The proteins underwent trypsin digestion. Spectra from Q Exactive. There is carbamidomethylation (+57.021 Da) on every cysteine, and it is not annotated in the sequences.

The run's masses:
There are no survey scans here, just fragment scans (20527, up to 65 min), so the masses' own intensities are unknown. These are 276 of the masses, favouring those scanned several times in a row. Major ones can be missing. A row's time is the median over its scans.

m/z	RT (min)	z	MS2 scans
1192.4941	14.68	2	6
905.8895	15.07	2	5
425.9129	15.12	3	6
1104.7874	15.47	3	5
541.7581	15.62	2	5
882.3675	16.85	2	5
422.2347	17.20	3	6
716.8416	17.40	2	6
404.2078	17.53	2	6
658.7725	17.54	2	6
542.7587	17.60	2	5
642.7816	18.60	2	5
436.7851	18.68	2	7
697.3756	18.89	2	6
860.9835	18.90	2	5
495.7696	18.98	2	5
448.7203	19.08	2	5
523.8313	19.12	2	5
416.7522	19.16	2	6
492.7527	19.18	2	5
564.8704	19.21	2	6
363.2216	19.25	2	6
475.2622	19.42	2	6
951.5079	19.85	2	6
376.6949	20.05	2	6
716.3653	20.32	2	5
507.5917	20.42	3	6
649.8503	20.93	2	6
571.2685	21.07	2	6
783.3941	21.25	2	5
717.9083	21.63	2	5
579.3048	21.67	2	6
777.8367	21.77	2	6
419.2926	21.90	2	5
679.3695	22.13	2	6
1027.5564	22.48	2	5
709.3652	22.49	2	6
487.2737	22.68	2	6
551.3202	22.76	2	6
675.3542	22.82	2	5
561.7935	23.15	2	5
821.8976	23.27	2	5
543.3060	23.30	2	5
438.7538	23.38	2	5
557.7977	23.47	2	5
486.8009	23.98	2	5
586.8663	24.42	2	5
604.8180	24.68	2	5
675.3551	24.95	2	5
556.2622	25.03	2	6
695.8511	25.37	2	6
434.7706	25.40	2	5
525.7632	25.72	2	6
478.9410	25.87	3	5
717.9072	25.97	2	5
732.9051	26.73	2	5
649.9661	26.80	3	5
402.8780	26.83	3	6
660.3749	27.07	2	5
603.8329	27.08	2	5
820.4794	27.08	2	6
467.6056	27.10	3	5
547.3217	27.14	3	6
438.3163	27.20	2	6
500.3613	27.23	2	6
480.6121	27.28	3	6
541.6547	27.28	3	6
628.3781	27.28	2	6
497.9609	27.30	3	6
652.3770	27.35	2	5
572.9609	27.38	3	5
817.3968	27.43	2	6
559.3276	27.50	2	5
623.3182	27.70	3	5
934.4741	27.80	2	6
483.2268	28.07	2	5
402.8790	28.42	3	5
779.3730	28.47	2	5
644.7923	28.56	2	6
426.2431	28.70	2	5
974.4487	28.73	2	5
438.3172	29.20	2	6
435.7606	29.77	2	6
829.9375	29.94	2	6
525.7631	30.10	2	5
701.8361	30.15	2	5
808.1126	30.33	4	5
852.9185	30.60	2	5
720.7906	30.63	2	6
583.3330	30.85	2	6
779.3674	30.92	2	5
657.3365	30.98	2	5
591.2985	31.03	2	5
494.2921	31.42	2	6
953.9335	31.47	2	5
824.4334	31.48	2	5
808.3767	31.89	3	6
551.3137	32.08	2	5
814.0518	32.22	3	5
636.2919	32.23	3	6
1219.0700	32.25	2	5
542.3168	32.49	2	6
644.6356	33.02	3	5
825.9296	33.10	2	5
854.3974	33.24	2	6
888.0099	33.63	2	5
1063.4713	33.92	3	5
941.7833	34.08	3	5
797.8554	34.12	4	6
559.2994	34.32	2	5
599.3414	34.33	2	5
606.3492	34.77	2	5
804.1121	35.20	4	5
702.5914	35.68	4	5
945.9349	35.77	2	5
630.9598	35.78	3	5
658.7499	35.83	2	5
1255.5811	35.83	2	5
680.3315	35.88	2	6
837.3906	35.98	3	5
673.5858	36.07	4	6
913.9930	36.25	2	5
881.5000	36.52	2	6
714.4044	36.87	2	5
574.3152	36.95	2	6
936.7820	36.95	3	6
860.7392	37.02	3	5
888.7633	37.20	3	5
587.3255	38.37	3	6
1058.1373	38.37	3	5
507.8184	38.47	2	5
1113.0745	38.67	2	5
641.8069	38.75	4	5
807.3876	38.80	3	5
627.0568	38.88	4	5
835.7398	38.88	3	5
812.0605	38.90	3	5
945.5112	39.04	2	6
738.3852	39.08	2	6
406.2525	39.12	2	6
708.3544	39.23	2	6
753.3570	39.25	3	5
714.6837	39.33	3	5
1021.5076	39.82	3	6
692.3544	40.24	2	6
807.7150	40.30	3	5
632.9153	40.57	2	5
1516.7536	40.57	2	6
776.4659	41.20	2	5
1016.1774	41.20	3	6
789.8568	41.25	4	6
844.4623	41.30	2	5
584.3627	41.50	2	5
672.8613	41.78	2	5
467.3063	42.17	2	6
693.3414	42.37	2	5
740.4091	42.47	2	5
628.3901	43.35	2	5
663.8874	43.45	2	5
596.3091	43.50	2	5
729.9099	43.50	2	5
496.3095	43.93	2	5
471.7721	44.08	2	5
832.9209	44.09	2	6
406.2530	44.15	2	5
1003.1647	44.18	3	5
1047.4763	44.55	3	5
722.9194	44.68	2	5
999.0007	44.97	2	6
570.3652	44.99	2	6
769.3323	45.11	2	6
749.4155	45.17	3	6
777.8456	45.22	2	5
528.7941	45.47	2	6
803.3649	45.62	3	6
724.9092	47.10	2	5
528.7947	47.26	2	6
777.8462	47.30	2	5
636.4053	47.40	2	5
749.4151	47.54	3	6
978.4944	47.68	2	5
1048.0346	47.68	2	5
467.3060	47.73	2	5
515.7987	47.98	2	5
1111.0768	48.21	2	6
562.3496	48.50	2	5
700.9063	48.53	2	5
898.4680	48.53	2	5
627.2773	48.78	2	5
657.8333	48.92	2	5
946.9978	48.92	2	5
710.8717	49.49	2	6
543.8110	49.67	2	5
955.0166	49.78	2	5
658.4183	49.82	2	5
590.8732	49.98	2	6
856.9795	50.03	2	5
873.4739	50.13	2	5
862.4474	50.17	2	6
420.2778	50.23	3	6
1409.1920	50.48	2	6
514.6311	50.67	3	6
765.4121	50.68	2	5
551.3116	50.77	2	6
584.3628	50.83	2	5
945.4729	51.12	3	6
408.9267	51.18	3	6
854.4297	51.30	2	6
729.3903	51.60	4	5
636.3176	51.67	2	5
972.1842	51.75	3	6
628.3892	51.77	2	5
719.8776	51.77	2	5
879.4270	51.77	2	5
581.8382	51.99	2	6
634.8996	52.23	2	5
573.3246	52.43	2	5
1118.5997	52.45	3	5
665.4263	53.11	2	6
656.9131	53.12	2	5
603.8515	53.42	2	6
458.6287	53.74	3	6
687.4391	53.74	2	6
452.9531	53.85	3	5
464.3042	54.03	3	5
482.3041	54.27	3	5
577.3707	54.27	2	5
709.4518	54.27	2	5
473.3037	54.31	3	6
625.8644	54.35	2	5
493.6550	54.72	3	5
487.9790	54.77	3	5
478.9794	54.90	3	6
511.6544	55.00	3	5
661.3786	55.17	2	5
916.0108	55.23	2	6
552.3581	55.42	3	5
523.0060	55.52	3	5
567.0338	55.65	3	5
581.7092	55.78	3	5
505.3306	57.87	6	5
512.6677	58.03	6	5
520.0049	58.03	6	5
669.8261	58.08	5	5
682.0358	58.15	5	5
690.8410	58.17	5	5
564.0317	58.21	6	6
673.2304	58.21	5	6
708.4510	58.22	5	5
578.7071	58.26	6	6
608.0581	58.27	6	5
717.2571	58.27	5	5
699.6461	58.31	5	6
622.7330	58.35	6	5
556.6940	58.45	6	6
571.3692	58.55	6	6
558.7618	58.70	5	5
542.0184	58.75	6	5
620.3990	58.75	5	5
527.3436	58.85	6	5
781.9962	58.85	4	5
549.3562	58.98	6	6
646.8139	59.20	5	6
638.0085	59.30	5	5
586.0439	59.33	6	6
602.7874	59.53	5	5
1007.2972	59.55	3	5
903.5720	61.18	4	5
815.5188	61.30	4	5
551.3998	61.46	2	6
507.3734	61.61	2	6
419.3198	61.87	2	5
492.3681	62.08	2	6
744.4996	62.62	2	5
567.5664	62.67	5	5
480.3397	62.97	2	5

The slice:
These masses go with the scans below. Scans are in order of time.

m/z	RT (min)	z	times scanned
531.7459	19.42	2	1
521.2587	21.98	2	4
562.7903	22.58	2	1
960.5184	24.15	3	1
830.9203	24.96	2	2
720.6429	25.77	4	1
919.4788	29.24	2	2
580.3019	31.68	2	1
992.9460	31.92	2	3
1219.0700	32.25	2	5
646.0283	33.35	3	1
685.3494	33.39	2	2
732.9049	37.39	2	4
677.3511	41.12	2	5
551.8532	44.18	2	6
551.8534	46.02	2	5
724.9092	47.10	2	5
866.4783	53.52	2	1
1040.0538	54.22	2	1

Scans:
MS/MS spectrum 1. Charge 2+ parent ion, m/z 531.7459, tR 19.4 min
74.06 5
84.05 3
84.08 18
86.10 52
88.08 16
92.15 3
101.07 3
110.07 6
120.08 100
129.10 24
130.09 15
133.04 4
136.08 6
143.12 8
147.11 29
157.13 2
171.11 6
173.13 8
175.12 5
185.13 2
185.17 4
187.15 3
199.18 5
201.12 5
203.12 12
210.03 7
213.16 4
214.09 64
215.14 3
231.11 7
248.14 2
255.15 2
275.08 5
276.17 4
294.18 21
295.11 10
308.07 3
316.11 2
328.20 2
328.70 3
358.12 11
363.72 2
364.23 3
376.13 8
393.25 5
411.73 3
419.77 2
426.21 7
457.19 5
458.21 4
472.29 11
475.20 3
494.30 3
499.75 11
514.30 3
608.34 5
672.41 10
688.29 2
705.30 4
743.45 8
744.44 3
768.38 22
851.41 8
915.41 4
Peak labels: 74.06 -> immonium T | 84.08 -> immonium K-NH3 | 120.08 -> immonium F | 129.10 -> y1-H2O | 130.09 -> y1-NH3 | 133.04 -> immonium C(cam) | 147.11 -> y1 | 231.11 -> b2-CH4SO | 276.17 -> y2-H2O | 294.18 -> y2 | 295.11 -> b2 | 358.12 -> CNT-H2O internal | 376.13 -> CNT internal | 393.25 -> y3 | 426.21 -> y7-CH4SO^2+ | 458.21 -> y7^2+ | 475.20 -> CNTV internal | 494.30 -> y4 | 499.75 -> precursor-CH4SO^2+ | 608.34 -> y5 | 768.38 -> y6 | 851.41 -> y7-CH4SO | 915.41 -> y7
Top candidate: FM(ox)CNTVFK
Probability: 99%

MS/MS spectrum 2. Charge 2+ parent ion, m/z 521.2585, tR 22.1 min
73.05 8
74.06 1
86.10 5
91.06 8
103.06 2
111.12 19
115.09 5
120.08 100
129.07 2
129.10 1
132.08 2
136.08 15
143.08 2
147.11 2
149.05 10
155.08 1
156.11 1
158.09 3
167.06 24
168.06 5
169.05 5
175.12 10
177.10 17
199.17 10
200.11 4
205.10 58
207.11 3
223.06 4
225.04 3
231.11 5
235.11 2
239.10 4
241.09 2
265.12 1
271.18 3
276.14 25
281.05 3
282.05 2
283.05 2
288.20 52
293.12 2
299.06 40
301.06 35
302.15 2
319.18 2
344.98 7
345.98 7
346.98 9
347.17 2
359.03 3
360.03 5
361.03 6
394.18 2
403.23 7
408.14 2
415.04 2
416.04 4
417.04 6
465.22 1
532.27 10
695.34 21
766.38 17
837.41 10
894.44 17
Peak labels: 86.10 -> immonium L/I | 115.09 -> AA-CO internal | 120.08 -> immonium F | 129.07 -> GA internal | 136.08 -> immonium Y | 143.08 -> AA internal | 158.09 -> y1-NH3 | 175.12 -> y1 | 177.10 -> a2 | 200.11 -> GAA internal | 205.10 -> b2 | 207.11 -> AY-CO internal | 235.11 -> AY internal | 265.12 -> YE-CO internal | 271.18 -> y2-NH3 | 276.14 -> b3 | 288.20 -> y2 | 293.12 -> YE internal | 319.18 -> a4 | 347.17 -> b4 | 403.23 -> y3 | 408.14 -> YED internal | 532.27 -> y4 | 695.34 -> y5 | 766.38 -> y6 | 837.41 -> y7 | 894.44 -> y8
Top candidate: FGAAYEDLR
Probability: 99%

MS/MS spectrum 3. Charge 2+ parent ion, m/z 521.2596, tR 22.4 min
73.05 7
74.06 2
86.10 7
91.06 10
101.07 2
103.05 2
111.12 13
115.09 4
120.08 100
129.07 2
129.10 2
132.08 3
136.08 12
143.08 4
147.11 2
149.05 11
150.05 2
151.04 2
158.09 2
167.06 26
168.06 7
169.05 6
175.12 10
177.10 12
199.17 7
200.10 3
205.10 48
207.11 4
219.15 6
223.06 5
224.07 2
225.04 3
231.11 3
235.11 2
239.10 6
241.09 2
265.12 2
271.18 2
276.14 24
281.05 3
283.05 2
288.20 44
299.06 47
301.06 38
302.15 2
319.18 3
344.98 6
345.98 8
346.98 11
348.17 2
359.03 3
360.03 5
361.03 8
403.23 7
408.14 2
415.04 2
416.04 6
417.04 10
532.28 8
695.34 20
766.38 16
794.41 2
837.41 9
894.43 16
Same precursor as scan 2 and at about the same time. Recurring here: that scan's y1, y2, y3, y4, y5, y6, y7 and y8.
Peak labels: 86.10 -> immonium L/I | 101.07 -> GA-CO internal | 115.09 -> AA-CO internal | 120.08 -> immonium F | 129.07 -> GA internal | 136.08 -> immonium Y | 143.08 -> AA internal | 158.09 -> y1-NH3 | 175.12 -> y1 | 177.10 -> a2 | 200.10 -> GAA internal | 205.10 -> b2 | 207.11 -> AY-CO internal | 235.11 -> AY internal | 271.18 -> y2-NH3 | 276.14 -> b3 | 288.20 -> y2 | 348.17 -> y5^2+ | 403.23 -> y3 | 408.14 -> YED internal | 532.28 -> y4 | 695.34 -> y5 | 766.38 -> y6 | 837.41 -> y7 | 894.43 -> y8
Top candidate: FGAAYEDLR
Probability: 99%

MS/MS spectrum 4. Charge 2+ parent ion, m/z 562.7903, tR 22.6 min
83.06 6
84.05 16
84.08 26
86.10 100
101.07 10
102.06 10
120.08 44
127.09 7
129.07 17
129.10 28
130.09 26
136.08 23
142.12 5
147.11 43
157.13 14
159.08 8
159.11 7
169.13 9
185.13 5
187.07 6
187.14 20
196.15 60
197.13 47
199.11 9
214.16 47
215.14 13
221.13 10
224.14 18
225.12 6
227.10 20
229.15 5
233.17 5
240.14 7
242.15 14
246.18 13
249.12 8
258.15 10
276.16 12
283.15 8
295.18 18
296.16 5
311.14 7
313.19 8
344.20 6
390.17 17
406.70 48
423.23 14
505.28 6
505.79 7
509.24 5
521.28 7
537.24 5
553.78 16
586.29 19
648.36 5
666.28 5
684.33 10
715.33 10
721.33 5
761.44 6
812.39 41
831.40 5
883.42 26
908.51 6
Peak labels: 84.05 -> immonium E-H2O | 84.08 -> immonium K-NH3 | 86.10 -> immonium L/I | 101.07 -> a1 | 102.06 -> immonium E | 120.08 -> immonium F | 129.10 -> y1-H2O | 130.09 -> y1-NH3 | 136.08 -> immonium Y | 147.11 -> y1 | 157.13 -> IA-CO internal | 185.13 -> IA internal | 199.11 -> PE-CO internal | 214.16 -> a2 | 224.14 -> b2-H2O | 225.12 -> b2-NH3 | 227.10 -> PE internal | 242.15 -> b2 | 258.15 -> y2-H2O | 276.16 -> y2 | 283.15 -> YF-CO internal | 295.18 -> b3-H2O | 296.16 -> b3-NH3 | 311.14 -> YF internal | 313.19 -> b3 | 390.17 -> PEY internal | 406.70 -> y6^2+ | 423.23 -> y3 | 521.28 -> b5-H2O | 537.24 -> PEYF internal | 553.78 -> precursor-H2O^2+ | 586.29 -> y4 | 666.28 -> PEYFE internal | 715.33 -> y5 | 812.39 -> y6 | 831.40 -> b7-H2O | 883.42 -> y7
Top candidate: QIAPEYFEK
Probability: 99%

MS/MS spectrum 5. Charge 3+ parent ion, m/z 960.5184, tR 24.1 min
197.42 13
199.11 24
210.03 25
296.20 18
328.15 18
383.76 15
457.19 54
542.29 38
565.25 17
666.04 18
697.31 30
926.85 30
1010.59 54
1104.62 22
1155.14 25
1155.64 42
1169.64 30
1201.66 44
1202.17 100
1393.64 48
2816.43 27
Peak labels: 199.11 -> b2 | 328.15 -> b3 | 457.19 -> b4 | 542.29 -> y5 | 1155.14 -> y23^2+ | 1155.64 -> y23^2+ M+1
Top candidate: TPEEISSGTSGTTRPIIRPATLAPPSNK picked at isotope +1
Probability: 60%

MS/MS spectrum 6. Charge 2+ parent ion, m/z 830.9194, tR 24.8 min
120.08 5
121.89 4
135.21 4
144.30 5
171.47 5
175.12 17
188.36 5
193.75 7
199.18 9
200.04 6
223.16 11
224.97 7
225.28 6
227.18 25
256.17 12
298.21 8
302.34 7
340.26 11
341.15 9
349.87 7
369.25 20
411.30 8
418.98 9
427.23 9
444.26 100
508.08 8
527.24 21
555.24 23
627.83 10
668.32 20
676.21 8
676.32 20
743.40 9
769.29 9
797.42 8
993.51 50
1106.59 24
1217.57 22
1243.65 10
Peak labels: 175.12 -> y1 | 427.23 -> y4-NH3 | 444.26 -> y4 | 527.24 -> a5 | 555.24 -> b5 | 668.32 -> b6 | 993.51 -> y9 | 1106.59 -> y10 | 1217.57 -> b11 | 1243.65 -> y11
Top candidate: VSCAHIYSALDPTAR
Probability: 90%

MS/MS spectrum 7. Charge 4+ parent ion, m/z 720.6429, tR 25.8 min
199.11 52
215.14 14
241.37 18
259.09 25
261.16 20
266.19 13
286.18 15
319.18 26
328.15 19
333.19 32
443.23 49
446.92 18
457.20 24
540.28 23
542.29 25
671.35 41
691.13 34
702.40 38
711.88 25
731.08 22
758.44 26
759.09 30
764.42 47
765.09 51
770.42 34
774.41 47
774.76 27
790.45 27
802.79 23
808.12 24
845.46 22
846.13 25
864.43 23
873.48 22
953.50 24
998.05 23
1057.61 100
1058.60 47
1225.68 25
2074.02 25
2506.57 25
Peak labels: 199.11 -> b2 | 261.16 -> y2 | 328.15 -> b3 | 457.20 -> b4 | 542.29 -> y5 | 770.42 -> y23^3+ | 808.12 -> y24^3+ | 864.43 -> b17^2+ | 873.48 -> b26^3+
Top candidate: TPEEISSGTSGTTRPIIRPATLAPPSNK picked at isotope +1
Probability: 85%

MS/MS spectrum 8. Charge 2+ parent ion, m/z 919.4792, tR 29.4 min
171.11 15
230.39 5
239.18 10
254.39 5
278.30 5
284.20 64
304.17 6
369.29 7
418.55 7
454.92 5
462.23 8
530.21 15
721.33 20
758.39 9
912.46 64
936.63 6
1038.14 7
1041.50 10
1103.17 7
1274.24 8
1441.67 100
Peak labels: 171.11 -> b2 | 284.20 -> b3 | 462.23 -> y4 | 530.21 -> PSSEE internal | 721.33 -> y14^2+ | 758.39 -> y7 | 912.46 -> y9 | 1041.50 -> y10 | 1441.67 -> y14
Top candidate: GLLLPSSEEPGPAQEASR
Probability: 90%

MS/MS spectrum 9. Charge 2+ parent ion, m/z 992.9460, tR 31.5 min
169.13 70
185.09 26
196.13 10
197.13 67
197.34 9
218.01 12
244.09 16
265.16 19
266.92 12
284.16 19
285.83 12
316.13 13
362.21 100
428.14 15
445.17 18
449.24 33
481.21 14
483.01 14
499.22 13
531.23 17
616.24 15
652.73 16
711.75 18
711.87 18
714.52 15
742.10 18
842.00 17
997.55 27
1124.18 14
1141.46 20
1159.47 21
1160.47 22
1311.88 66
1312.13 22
Peak labels: none made
Top candidate: unidentified

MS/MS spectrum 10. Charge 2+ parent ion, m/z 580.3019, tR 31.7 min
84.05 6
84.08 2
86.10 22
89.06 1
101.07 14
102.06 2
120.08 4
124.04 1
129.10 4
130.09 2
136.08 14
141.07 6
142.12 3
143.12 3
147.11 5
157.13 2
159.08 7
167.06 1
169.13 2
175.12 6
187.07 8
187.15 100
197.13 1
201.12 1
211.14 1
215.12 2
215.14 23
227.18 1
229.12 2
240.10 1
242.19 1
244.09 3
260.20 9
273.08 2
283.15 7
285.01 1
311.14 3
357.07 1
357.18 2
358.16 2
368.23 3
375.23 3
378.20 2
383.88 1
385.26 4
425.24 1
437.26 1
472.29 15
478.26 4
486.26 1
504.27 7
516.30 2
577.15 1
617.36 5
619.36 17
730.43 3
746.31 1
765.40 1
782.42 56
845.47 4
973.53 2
Peak labels: 84.05 -> immonium E-H2O | 84.08 -> immonium K-NH3 | 86.10 -> immonium L/I | 101.07 -> immonium Q | 102.06 -> immonium E | 129.10 -> y1-H2O | 130.09 -> y1-NH3 | 147.11 -> y1 | 159.08 -> a2 | 187.07 -> b2 | 242.19 -> y2-H2O | 260.20 -> y2 | 375.23 -> y3 | 478.26 -> y8-H2O^2+ | 486.26 -> y4-H2O | 504.27 -> y4 | 617.36 -> y5 | 730.43 -> y6 | 845.47 -> y7 | 973.53 -> y8
Top candidate: GEQDLIEDLK
Probability: 99%

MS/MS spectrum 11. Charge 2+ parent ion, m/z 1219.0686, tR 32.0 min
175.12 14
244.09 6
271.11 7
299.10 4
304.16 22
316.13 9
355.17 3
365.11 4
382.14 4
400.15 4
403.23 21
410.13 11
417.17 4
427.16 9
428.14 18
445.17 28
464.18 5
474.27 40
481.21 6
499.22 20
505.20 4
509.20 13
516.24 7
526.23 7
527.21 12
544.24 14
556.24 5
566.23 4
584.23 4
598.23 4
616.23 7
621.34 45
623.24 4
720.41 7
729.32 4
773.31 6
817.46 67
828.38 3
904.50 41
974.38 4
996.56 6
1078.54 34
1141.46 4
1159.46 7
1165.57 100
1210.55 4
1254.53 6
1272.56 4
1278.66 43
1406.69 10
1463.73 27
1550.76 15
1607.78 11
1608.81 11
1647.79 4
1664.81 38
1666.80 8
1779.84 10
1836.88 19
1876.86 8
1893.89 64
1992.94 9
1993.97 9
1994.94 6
Peak labels: 175.12 -> y1 | 299.10 -> b4-NH3 | 304.16 -> y2 | 316.13 -> b4 | 403.23 -> y3 | 417.17 -> a5 | 427.16 -> b5-H2O | 428.14 -> b5-NH3 | 445.17 -> b5 | 474.27 -> y4 | 621.34 -> y5 | 720.41 -> y6 | 817.46 -> y7 | 904.50 -> y8 | 1210.55 -> precursor-NH3^2+ | 1992.94 -> y20
Top candidate: SGGNEIGGDGGSGQISCSPVFAVER
Probability: 90%

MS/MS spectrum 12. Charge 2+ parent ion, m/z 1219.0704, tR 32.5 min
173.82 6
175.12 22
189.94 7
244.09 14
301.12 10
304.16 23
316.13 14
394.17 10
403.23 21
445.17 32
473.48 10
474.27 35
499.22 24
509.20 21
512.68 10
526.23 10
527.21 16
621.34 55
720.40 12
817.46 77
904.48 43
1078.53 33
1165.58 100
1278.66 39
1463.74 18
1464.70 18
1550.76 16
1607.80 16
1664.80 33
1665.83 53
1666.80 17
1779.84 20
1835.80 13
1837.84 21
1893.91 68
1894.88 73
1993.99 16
Same precursor as scan 11. Shared peaks include scan 11's y1, y2, y3, y4, y5, y6, y7 and y8.
Peak labels: 175.12 -> y1 | 304.16 -> y2 | 316.13 -> b4 | 403.23 -> y3 | 445.17 -> b5 | 474.27 -> y4 | 621.34 -> y5 | 720.40 -> y6 | 817.46 -> y7 | 904.48 -> y8
Top candidate: SGGNEIGGDGGSGQISCSPVFAVER
Probability: 90%

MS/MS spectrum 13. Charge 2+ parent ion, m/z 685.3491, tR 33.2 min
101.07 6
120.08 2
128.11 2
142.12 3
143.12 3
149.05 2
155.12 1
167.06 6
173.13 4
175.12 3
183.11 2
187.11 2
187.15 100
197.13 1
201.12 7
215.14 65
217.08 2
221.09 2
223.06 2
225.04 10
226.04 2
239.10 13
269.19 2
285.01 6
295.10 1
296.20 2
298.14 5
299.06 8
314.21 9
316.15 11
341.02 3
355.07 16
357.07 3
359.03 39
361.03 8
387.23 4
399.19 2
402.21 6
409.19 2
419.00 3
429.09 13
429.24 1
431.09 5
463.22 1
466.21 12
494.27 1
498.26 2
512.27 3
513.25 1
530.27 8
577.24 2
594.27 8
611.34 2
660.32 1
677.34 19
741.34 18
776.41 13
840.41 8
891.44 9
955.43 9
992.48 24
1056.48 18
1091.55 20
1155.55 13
Peak labels: 101.07 -> immonium Q | 120.08 -> immonium F | 173.13 -> VT-CO internal | 175.12 -> y1 | 183.11 -> VT-H2O internal | 187.15 -> a2 | 197.13 -> b2-H2O | 201.12 -> VT internal | 215.14 -> b2 | 217.08 -> TD internal | 296.20 -> b3-H2O | 298.14 -> VTD-H2O internal | 314.21 -> b3 | 316.15 -> VTD internal | 402.21 -> y4-CH4SO | 409.19 -> y3 | 463.22 -> TDVF internal | 466.21 -> y4 | 512.27 -> b5-H2O | 530.27 -> y5-CH4SO | 577.24 -> y5-NH3 | 594.27 -> y5 | 611.34 -> b6-H2O | 677.34 -> y6-CH4SO | 741.34 -> y6 | 776.41 -> y7-CH4SO | 840.41 -> y7 | 891.44 -> y8-CH4SO | 955.43 -> y8 | 992.48 -> y9-CH4SO | 1056.48 -> y9 | 1091.55 -> y10-CH4SO | 1155.55 -> y10
Top candidate: TIVTDVFQGSM(ox)R
Probability: 99%

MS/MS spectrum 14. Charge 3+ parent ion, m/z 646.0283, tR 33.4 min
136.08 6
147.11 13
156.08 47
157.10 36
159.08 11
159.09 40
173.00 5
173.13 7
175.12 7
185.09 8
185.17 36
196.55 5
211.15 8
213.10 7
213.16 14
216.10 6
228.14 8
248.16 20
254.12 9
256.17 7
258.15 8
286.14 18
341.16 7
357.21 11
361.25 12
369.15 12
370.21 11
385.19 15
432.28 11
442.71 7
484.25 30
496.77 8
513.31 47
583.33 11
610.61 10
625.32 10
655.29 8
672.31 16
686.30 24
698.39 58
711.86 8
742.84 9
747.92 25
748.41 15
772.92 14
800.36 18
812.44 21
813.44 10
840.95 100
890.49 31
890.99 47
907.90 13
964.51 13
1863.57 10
Peak labels: 147.11 -> y1 | 157.10 -> b2 | 248.16 -> y2 | 256.17 -> b3 | 286.14 -> VGE internal | 361.25 -> y3 | 432.28 -> y4 | 698.39 -> y12^2+ | 747.92 -> y13^2+ | 812.44 -> y14^2+ | 840.95 -> y15^2+ | 890.49 -> y16^2+ | 890.99 -> y16^2+ M+1
Top candidate: GVVGEVPRPEQVQEALTK
Probability: 99%

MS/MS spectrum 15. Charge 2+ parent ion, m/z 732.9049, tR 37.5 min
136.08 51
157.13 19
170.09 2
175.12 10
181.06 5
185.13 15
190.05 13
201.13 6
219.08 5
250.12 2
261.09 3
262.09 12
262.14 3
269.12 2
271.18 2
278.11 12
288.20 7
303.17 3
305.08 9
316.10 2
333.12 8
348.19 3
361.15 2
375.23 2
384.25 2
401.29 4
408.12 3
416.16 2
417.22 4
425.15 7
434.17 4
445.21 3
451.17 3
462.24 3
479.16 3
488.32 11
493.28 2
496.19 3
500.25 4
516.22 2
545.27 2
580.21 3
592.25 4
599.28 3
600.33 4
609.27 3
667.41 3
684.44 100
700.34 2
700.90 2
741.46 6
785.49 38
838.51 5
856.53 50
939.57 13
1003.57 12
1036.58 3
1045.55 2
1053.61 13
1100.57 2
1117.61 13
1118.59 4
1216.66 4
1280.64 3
Peak labels: 136.08 -> immonium Y | 157.13 -> a2 | 175.12 -> y1 | 185.13 -> b2 | 201.13 -> SI internal | 219.08 -> M(ox)A internal | 250.12 -> YN-CO internal | 262.09 -> NM(ox) internal | 271.18 -> y2-NH3 | 278.11 -> YN internal | 288.20 -> y2 | 333.12 -> NM(ox)A internal | 348.19 -> b3 | 384.25 -> y7-H2O^2+ | 401.29 -> y3 | 425.15 -> YNM(ox) internal | 434.17 -> NM(ox)AT internal | 445.21 -> b4-NH3 | 462.24 -> b4 | 488.32 -> y4 | 493.28 -> y9-H2O^2+ | 496.19 -> YNM(ox)A internal | 545.27 -> b5-CH4SO | 592.25 -> b5-NH3 | 609.27 -> b5 | 667.41 -> y6-NH3 | 684.44 -> y6 | 700.90 -> precursor-CH4SO^2+ | 785.49 -> y7 | 838.51 -> y8-H2O | 856.53 -> y8 | 939.57 -> y9-CH4SO | 1003.57 -> y9 | 1053.61 -> y10-CH4SO | 1117.61 -> y10
Top candidate: ALYNM(ox)ATPVSILR
Probability: 99%

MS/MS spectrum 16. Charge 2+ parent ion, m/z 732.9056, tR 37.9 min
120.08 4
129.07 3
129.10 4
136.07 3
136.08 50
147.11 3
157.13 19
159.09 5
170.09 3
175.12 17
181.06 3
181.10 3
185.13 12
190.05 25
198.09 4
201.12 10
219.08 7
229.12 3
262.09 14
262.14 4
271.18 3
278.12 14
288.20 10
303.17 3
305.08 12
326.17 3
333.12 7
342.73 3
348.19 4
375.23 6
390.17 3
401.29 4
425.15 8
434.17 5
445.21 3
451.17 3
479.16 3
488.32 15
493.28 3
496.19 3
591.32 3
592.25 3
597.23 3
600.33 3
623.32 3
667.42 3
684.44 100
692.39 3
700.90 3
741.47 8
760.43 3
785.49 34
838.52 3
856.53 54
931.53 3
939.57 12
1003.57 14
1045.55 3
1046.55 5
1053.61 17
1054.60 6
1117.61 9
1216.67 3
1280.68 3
Same precursor as scan 15 and at about the same time. The peaks in common include scan 15's y2, y3, y4, y6, y7, y8, y9 and y10.
Peak labels: 136.08 -> immonium Y | 157.13 -> a2 | 175.12 -> y1 | 185.13 -> b2 | 201.12 -> SI internal | 219.08 -> M(ox)A internal | 262.09 -> NM(ox) internal | 271.18 -> y2-NH3 | 278.12 -> YN internal | 288.20 -> y2 | 333.12 -> NM(ox)A internal | 342.73 -> y6^2+ | 348.19 -> b3 | 401.29 -> y3 | 425.15 -> YNM(ox) internal | 434.17 -> NM(ox)AT internal | 445.21 -> b4-NH3 | 488.32 -> y4 | 493.28 -> y9-H2O^2+ | 496.19 -> YNM(ox)A internal | 592.25 -> b5-NH3 | 667.42 -> y6-NH3 | 684.44 -> y6 | 785.49 -> y7 | 838.52 -> y8-H2O | 856.53 -> y8 | 939.57 -> y9-CH4SO | 1003.57 -> y9 | 1053.61 -> y10-CH4SO | 1117.61 -> y10 | 1216.67 -> y11-CH4SO | 1280.68 -> y11
Top candidate: ALYNM(ox)ATPVSILR
Probability: 99%

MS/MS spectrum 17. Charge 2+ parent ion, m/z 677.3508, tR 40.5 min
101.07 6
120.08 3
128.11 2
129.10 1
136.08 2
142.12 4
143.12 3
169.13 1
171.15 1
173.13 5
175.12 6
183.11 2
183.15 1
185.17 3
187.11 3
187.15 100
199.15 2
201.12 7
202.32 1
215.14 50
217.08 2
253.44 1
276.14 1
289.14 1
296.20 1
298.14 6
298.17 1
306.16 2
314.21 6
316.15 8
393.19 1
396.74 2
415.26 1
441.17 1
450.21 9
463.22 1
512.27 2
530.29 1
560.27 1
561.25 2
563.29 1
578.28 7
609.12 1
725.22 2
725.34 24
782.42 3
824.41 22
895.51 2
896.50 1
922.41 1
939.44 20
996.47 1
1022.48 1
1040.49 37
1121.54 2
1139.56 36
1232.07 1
Compared with scan 13, the neutral mass is about 16.00 Da lighter. The peaks in common include scan 13's b2, b3 and y1. Shifted by that mass: that scan's y3 to 393.19, y4 to 450.21, y5 to 578.28, y6 to 725.34, y7 to 824.41.
Peak labels: 101.07 -> immonium Q | 120.08 -> immonium F | 173.13 -> VT-CO internal | 175.12 -> y1 | 183.11 -> VT-H2O internal | 187.15 -> a2 | 201.12 -> VT internal | 215.14 -> b2 | 217.08 -> TD internal | 276.14 -> FQ internal | 289.14 -> y2-NH3 | 296.20 -> b3-H2O | 298.14 -> VTD-H2O internal | 306.16 -> y2 | 314.21 -> b3 | 316.15 -> VTD internal | 393.19 -> y3 | 450.21 -> y4 | 463.22 -> TDVF internal | 512.27 -> b5-H2O | 530.29 -> b5 | 560.27 -> y5-H2O | 578.28 -> y5 | 725.34 -> y6 | 824.41 -> y7 | 922.41 -> y8-NH3 | 939.44 -> y8 | 1022.48 -> y9-H2O | 1040.49 -> y9 | 1121.54 -> y10-H2O | 1139.56 -> y10
Top candidate: TIVTDVFQGSMR
Probability: 99%

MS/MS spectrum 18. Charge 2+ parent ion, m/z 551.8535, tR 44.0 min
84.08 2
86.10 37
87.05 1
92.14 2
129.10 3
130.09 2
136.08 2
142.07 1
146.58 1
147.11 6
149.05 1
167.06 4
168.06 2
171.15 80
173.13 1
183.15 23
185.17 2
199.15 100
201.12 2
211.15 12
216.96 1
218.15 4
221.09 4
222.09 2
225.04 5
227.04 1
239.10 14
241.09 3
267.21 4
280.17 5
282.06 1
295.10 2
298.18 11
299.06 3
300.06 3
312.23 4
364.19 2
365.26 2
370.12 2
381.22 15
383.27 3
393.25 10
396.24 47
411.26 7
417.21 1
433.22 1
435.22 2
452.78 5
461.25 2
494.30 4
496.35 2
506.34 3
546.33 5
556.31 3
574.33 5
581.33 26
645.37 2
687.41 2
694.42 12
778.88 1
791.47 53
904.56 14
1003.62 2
Peak labels: 84.08 -> immonium K-NH3 | 86.10 -> immonium L/I | 129.10 -> y1-H2O | 130.09 -> y1-NH3 | 136.08 -> immonium Y | 147.11 -> y1 | 171.15 -> a2 | 183.15 -> LP-CO internal | 199.15 -> b2 | 201.12 -> y2-NH3 | 211.15 -> LP internal | 218.15 -> y2 | 280.17 -> PIS-H2O internal | 298.18 -> PIS internal | 312.23 -> b3 | 364.19 -> y3-NH3 | 381.22 -> y3 | 396.24 -> y7^2+ | 411.26 -> LPIS internal | 452.78 -> y8^2+ | 494.30 -> y4 | 574.33 -> PISIY internal | 581.33 -> y5 | 645.37 -> PISIYA internal | 694.42 -> y6 | 791.47 -> y7 | 904.56 -> y8 | 1003.62 -> y9
Top candidate: VVLPISIYAK
Probability: 99%

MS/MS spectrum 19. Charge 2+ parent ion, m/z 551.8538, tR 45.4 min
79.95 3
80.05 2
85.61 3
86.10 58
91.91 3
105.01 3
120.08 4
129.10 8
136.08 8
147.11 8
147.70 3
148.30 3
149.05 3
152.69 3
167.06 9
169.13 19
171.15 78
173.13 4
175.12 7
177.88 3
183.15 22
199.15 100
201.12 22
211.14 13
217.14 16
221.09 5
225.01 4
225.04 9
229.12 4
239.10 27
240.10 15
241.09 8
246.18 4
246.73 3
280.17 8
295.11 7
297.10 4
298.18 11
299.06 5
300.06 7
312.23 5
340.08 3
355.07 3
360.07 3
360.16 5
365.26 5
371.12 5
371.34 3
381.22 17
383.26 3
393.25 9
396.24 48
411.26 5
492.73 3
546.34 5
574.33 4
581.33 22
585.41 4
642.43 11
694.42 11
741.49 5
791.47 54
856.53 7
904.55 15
The same precursor as scan 18. The peaks in common include that scan's b3, y1, y3, y5, y6, y7, y7^2+ and y8.
Peak labels: 86.10 -> immonium L/I | 129.10 -> y1-H2O | 136.08 -> immonium Y | 147.11 -> y1 | 171.15 -> a2 | 183.15 -> LP-CO internal | 199.15 -> b2 | 201.12 -> y2-NH3 | 211.14 -> LP internal | 280.17 -> PIS-H2O internal | 298.18 -> PIS internal | 312.23 -> b3 | 381.22 -> y3 | 396.24 -> y7^2+ | 411.26 -> LPIS internal | 581.33 -> y5 | 694.42 -> y6 | 791.47 -> y7 | 904.55 -> y8
Top candidate: VVLPISIYAK
Probability: 99%

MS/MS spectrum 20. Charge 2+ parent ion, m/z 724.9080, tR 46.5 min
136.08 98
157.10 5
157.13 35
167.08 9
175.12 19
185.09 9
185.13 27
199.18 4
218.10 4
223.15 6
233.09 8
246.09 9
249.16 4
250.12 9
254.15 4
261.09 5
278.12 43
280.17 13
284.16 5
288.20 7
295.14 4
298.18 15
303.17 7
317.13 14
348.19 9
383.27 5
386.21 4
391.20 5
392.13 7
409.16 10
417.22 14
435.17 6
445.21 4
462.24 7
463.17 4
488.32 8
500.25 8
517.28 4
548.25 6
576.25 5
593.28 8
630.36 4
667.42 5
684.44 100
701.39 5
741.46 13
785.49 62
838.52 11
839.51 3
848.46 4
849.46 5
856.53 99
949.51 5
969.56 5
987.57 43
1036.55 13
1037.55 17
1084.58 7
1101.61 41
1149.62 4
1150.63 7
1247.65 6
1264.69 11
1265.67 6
Compared with scan 15, the neutral mass is about 15.99 Da lighter. The peaks in common include that scan's b3, b4, y1, y2, y4, y6, y7 and y8. Moved by the same mass: that scan's b5 to 593.28, y9 to 987.57, y10 to 1101.61.
Peak labels: 136.08 -> immonium Y | 157.13 -> a2 | 175.12 -> y1 | 185.13 -> b2 | 218.10 -> NM-CO internal | 246.09 -> NM internal | 250.12 -> YN-CO internal | 278.12 -> YN internal | 280.17 -> TPV-H2O internal | 284.16 -> PVS internal | 288.20 -> y2 | 298.18 -> TPV internal | 317.13 -> NMA internal | 348.19 -> b3 | 391.20 -> LYN internal | 409.16 -> YNM internal | 445.21 -> b4-NH3 | 462.24 -> b4 | 488.32 -> y4 | 576.25 -> b5-NH3 | 593.28 -> b5 | 667.42 -> y6-NH3 | 684.44 -> y6 | 785.49 -> y7 | 838.52 -> y8-H2O | 856.53 -> y8 | 969.56 -> y9-H2O | 987.57 -> y9 | 1084.58 -> y10-NH3 | 1101.61 -> y10 | 1247.65 -> y11-NH3
Top candidate: ALYNMATPVSILR
Probability: 99%

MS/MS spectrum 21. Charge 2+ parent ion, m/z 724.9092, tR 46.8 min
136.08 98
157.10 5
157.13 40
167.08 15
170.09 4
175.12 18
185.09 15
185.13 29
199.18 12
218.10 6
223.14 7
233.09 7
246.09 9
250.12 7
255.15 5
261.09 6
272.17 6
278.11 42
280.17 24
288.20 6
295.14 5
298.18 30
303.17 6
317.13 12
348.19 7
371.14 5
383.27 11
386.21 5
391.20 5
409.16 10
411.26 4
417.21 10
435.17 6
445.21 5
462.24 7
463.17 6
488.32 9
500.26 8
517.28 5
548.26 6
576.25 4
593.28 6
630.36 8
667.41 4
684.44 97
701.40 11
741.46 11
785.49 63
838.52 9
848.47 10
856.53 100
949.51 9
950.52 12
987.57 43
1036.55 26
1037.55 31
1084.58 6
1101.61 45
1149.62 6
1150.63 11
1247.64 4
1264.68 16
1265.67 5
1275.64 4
The same precursor as scan 20 and at about the same time. Shared peaks include that scan's y1, y2, y4, y6, y7, y8, y9 and y10.
Peak labels: 136.08 -> immonium Y | 157.13 -> a2 | 175.12 -> y1 | 185.13 -> b2 | 218.10 -> NM-CO internal | 246.09 -> NM internal | 250.12 -> YN-CO internal | 278.11 -> YN internal | 280.17 -> TPV-H2O internal | 288.20 -> y2 | 298.18 -> TPV internal | 317.13 -> NMA internal | 348.19 -> b3 | 391.20 -> LYN internal | 409.16 -> YNM internal | 445.21 -> b4-NH3 | 462.24 -> b4 | 488.32 -> y4 | 576.25 -> b5-NH3 | 593.28 -> b5 | 667.41 -> y6-NH3 | 684.44 -> y6 | 785.49 -> y7 | 838.52 -> y8-H2O | 856.53 -> y8 | 987.57 -> y9 | 1084.58 -> y10-NH3 | 1101.61 -> y10 | 1264.68 -> y11
Top candidate: ALYNMATPVSILR
Probability: 99%

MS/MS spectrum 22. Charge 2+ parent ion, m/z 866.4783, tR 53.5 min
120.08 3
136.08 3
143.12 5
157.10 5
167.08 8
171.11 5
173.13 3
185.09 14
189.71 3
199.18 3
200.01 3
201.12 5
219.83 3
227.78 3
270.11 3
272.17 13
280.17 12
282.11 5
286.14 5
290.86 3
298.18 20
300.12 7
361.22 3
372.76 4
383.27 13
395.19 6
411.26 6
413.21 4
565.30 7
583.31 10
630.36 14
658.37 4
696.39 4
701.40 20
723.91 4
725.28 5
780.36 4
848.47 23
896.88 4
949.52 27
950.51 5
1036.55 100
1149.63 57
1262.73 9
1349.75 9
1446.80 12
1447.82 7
Peak labels: 120.08 -> immonium F | 143.12 -> a2 | 157.10 -> PS-CO internal | 167.08 -> PS-H2O internal | 171.11 -> b2 | 173.13 -> SL-CO internal | 185.09 -> PS internal | 201.12 -> SL internal | 272.17 -> y2 | 280.17 -> PSL-H2O internal | 282.11 -> DPS-H2O internal | 286.14 -> b3 | 298.18 -> PSL internal | 300.12 -> DPS internal | 411.26 -> PSLI internal | 413.21 -> LDPS internal | 565.30 -> b6-H2O | 583.31 -> b6 | 630.36 -> y6 | 696.39 -> b7 | 701.40 -> y7 | 723.91 -> y14^2+ | 848.47 -> y8 | 949.52 -> y9 | 1036.55 -> y10 | 1149.63 -> y11 | 1262.73 -> y12 | 1349.75 -> y13 | 1446.80 -> y14
Top candidate: GLDPSLISTFAGSTIPR
Probability: 50%
Lower-ranked matches: GLDPSLISTFAGSTLPR, probability 50%

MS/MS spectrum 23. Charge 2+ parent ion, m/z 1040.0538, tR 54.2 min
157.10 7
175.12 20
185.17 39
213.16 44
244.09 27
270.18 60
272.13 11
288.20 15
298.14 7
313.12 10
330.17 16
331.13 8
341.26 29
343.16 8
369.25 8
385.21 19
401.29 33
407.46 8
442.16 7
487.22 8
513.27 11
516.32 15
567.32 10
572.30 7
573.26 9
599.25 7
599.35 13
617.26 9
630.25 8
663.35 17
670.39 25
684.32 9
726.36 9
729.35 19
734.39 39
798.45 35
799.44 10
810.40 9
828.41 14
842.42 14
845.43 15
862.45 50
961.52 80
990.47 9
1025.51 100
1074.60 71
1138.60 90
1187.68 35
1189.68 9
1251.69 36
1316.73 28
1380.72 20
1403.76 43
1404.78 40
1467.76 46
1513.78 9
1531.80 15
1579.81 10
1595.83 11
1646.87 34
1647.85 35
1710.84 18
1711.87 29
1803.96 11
Peak labels: 157.10 -> GV internal | 175.12 -> y1 | 185.17 -> a2 | 213.16 -> b2 | 244.09 -> DQ internal | 270.18 -> b3 | 272.13 -> GVD internal | 288.20 -> y2 | 313.12 -> DQS-H2O internal | 330.17 -> SEI internal | 331.13 -> DQS internal | 341.26 -> a4 | 343.16 -> VDQ internal | 369.25 -> b4 | 385.21 -> LGVD internal | 401.29 -> y3 | 516.32 -> y4 | 599.35 -> y5-CH4SO | 663.35 -> y5 | 670.39 -> y6-CH4SO | 734.39 -> y6 | 798.45 -> y7-CH4SO | 810.40 -> b8-H2O | 828.41 -> b8 | 845.43 -> y7-NH3 | 862.45 -> y7 | 961.52 -> y8-CH4SO | 1025.51 -> y8 | 1074.60 -> y9-CH4SO | 1138.60 -> y9 | 1187.68 -> y10-CH4SO | 1251.69 -> y10 | 1316.73 -> y11-CH4SO | 1380.72 -> y11 | 1403.76 -> y12-CH4SO | 1467.76 -> y12 | 1595.83 -> y13 | 1710.84 -> y14
Top candidate: VLGVDQSEILYQAM(ox)DIIR
Probability: 99%

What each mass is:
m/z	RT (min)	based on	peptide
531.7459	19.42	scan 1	FM(ox)CNTVFK
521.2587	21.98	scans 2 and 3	FGAAYEDLR
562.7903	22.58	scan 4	QIAPEYFEK
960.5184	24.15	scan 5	TPEEISSGTSGTTRPIIRPATLAPPSNK picked at isotope +1 (uncertain)
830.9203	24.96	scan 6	VSCAHIYSALDPTAR
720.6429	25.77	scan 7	TPEEISSGTSGTTRPIIRPATLAPPSNK picked at isotope +1
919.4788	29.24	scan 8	GLLLPSSEEPGPAQEASR
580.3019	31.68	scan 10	GEQDLIEDLK
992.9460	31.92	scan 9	no label
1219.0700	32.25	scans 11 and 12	SGGNEIGGDGGSGQISCSPVFAVER
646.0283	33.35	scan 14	GVVGEVPRPEQVQEALTK
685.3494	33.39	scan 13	TIVTDVFQGSM(ox)R
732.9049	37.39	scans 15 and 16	ALYNM(ox)ATPVSILR
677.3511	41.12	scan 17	TIVTDVFQGSMR
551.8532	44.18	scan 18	VVLPISIYAK
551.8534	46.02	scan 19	VVLPISIYAK
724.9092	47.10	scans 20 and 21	ALYNMATPVSILR
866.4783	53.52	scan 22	GLDPSLISTFAGSTIPR (I or L uncertain)
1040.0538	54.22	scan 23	VLGVDQSEILYQAM(ox)DIIR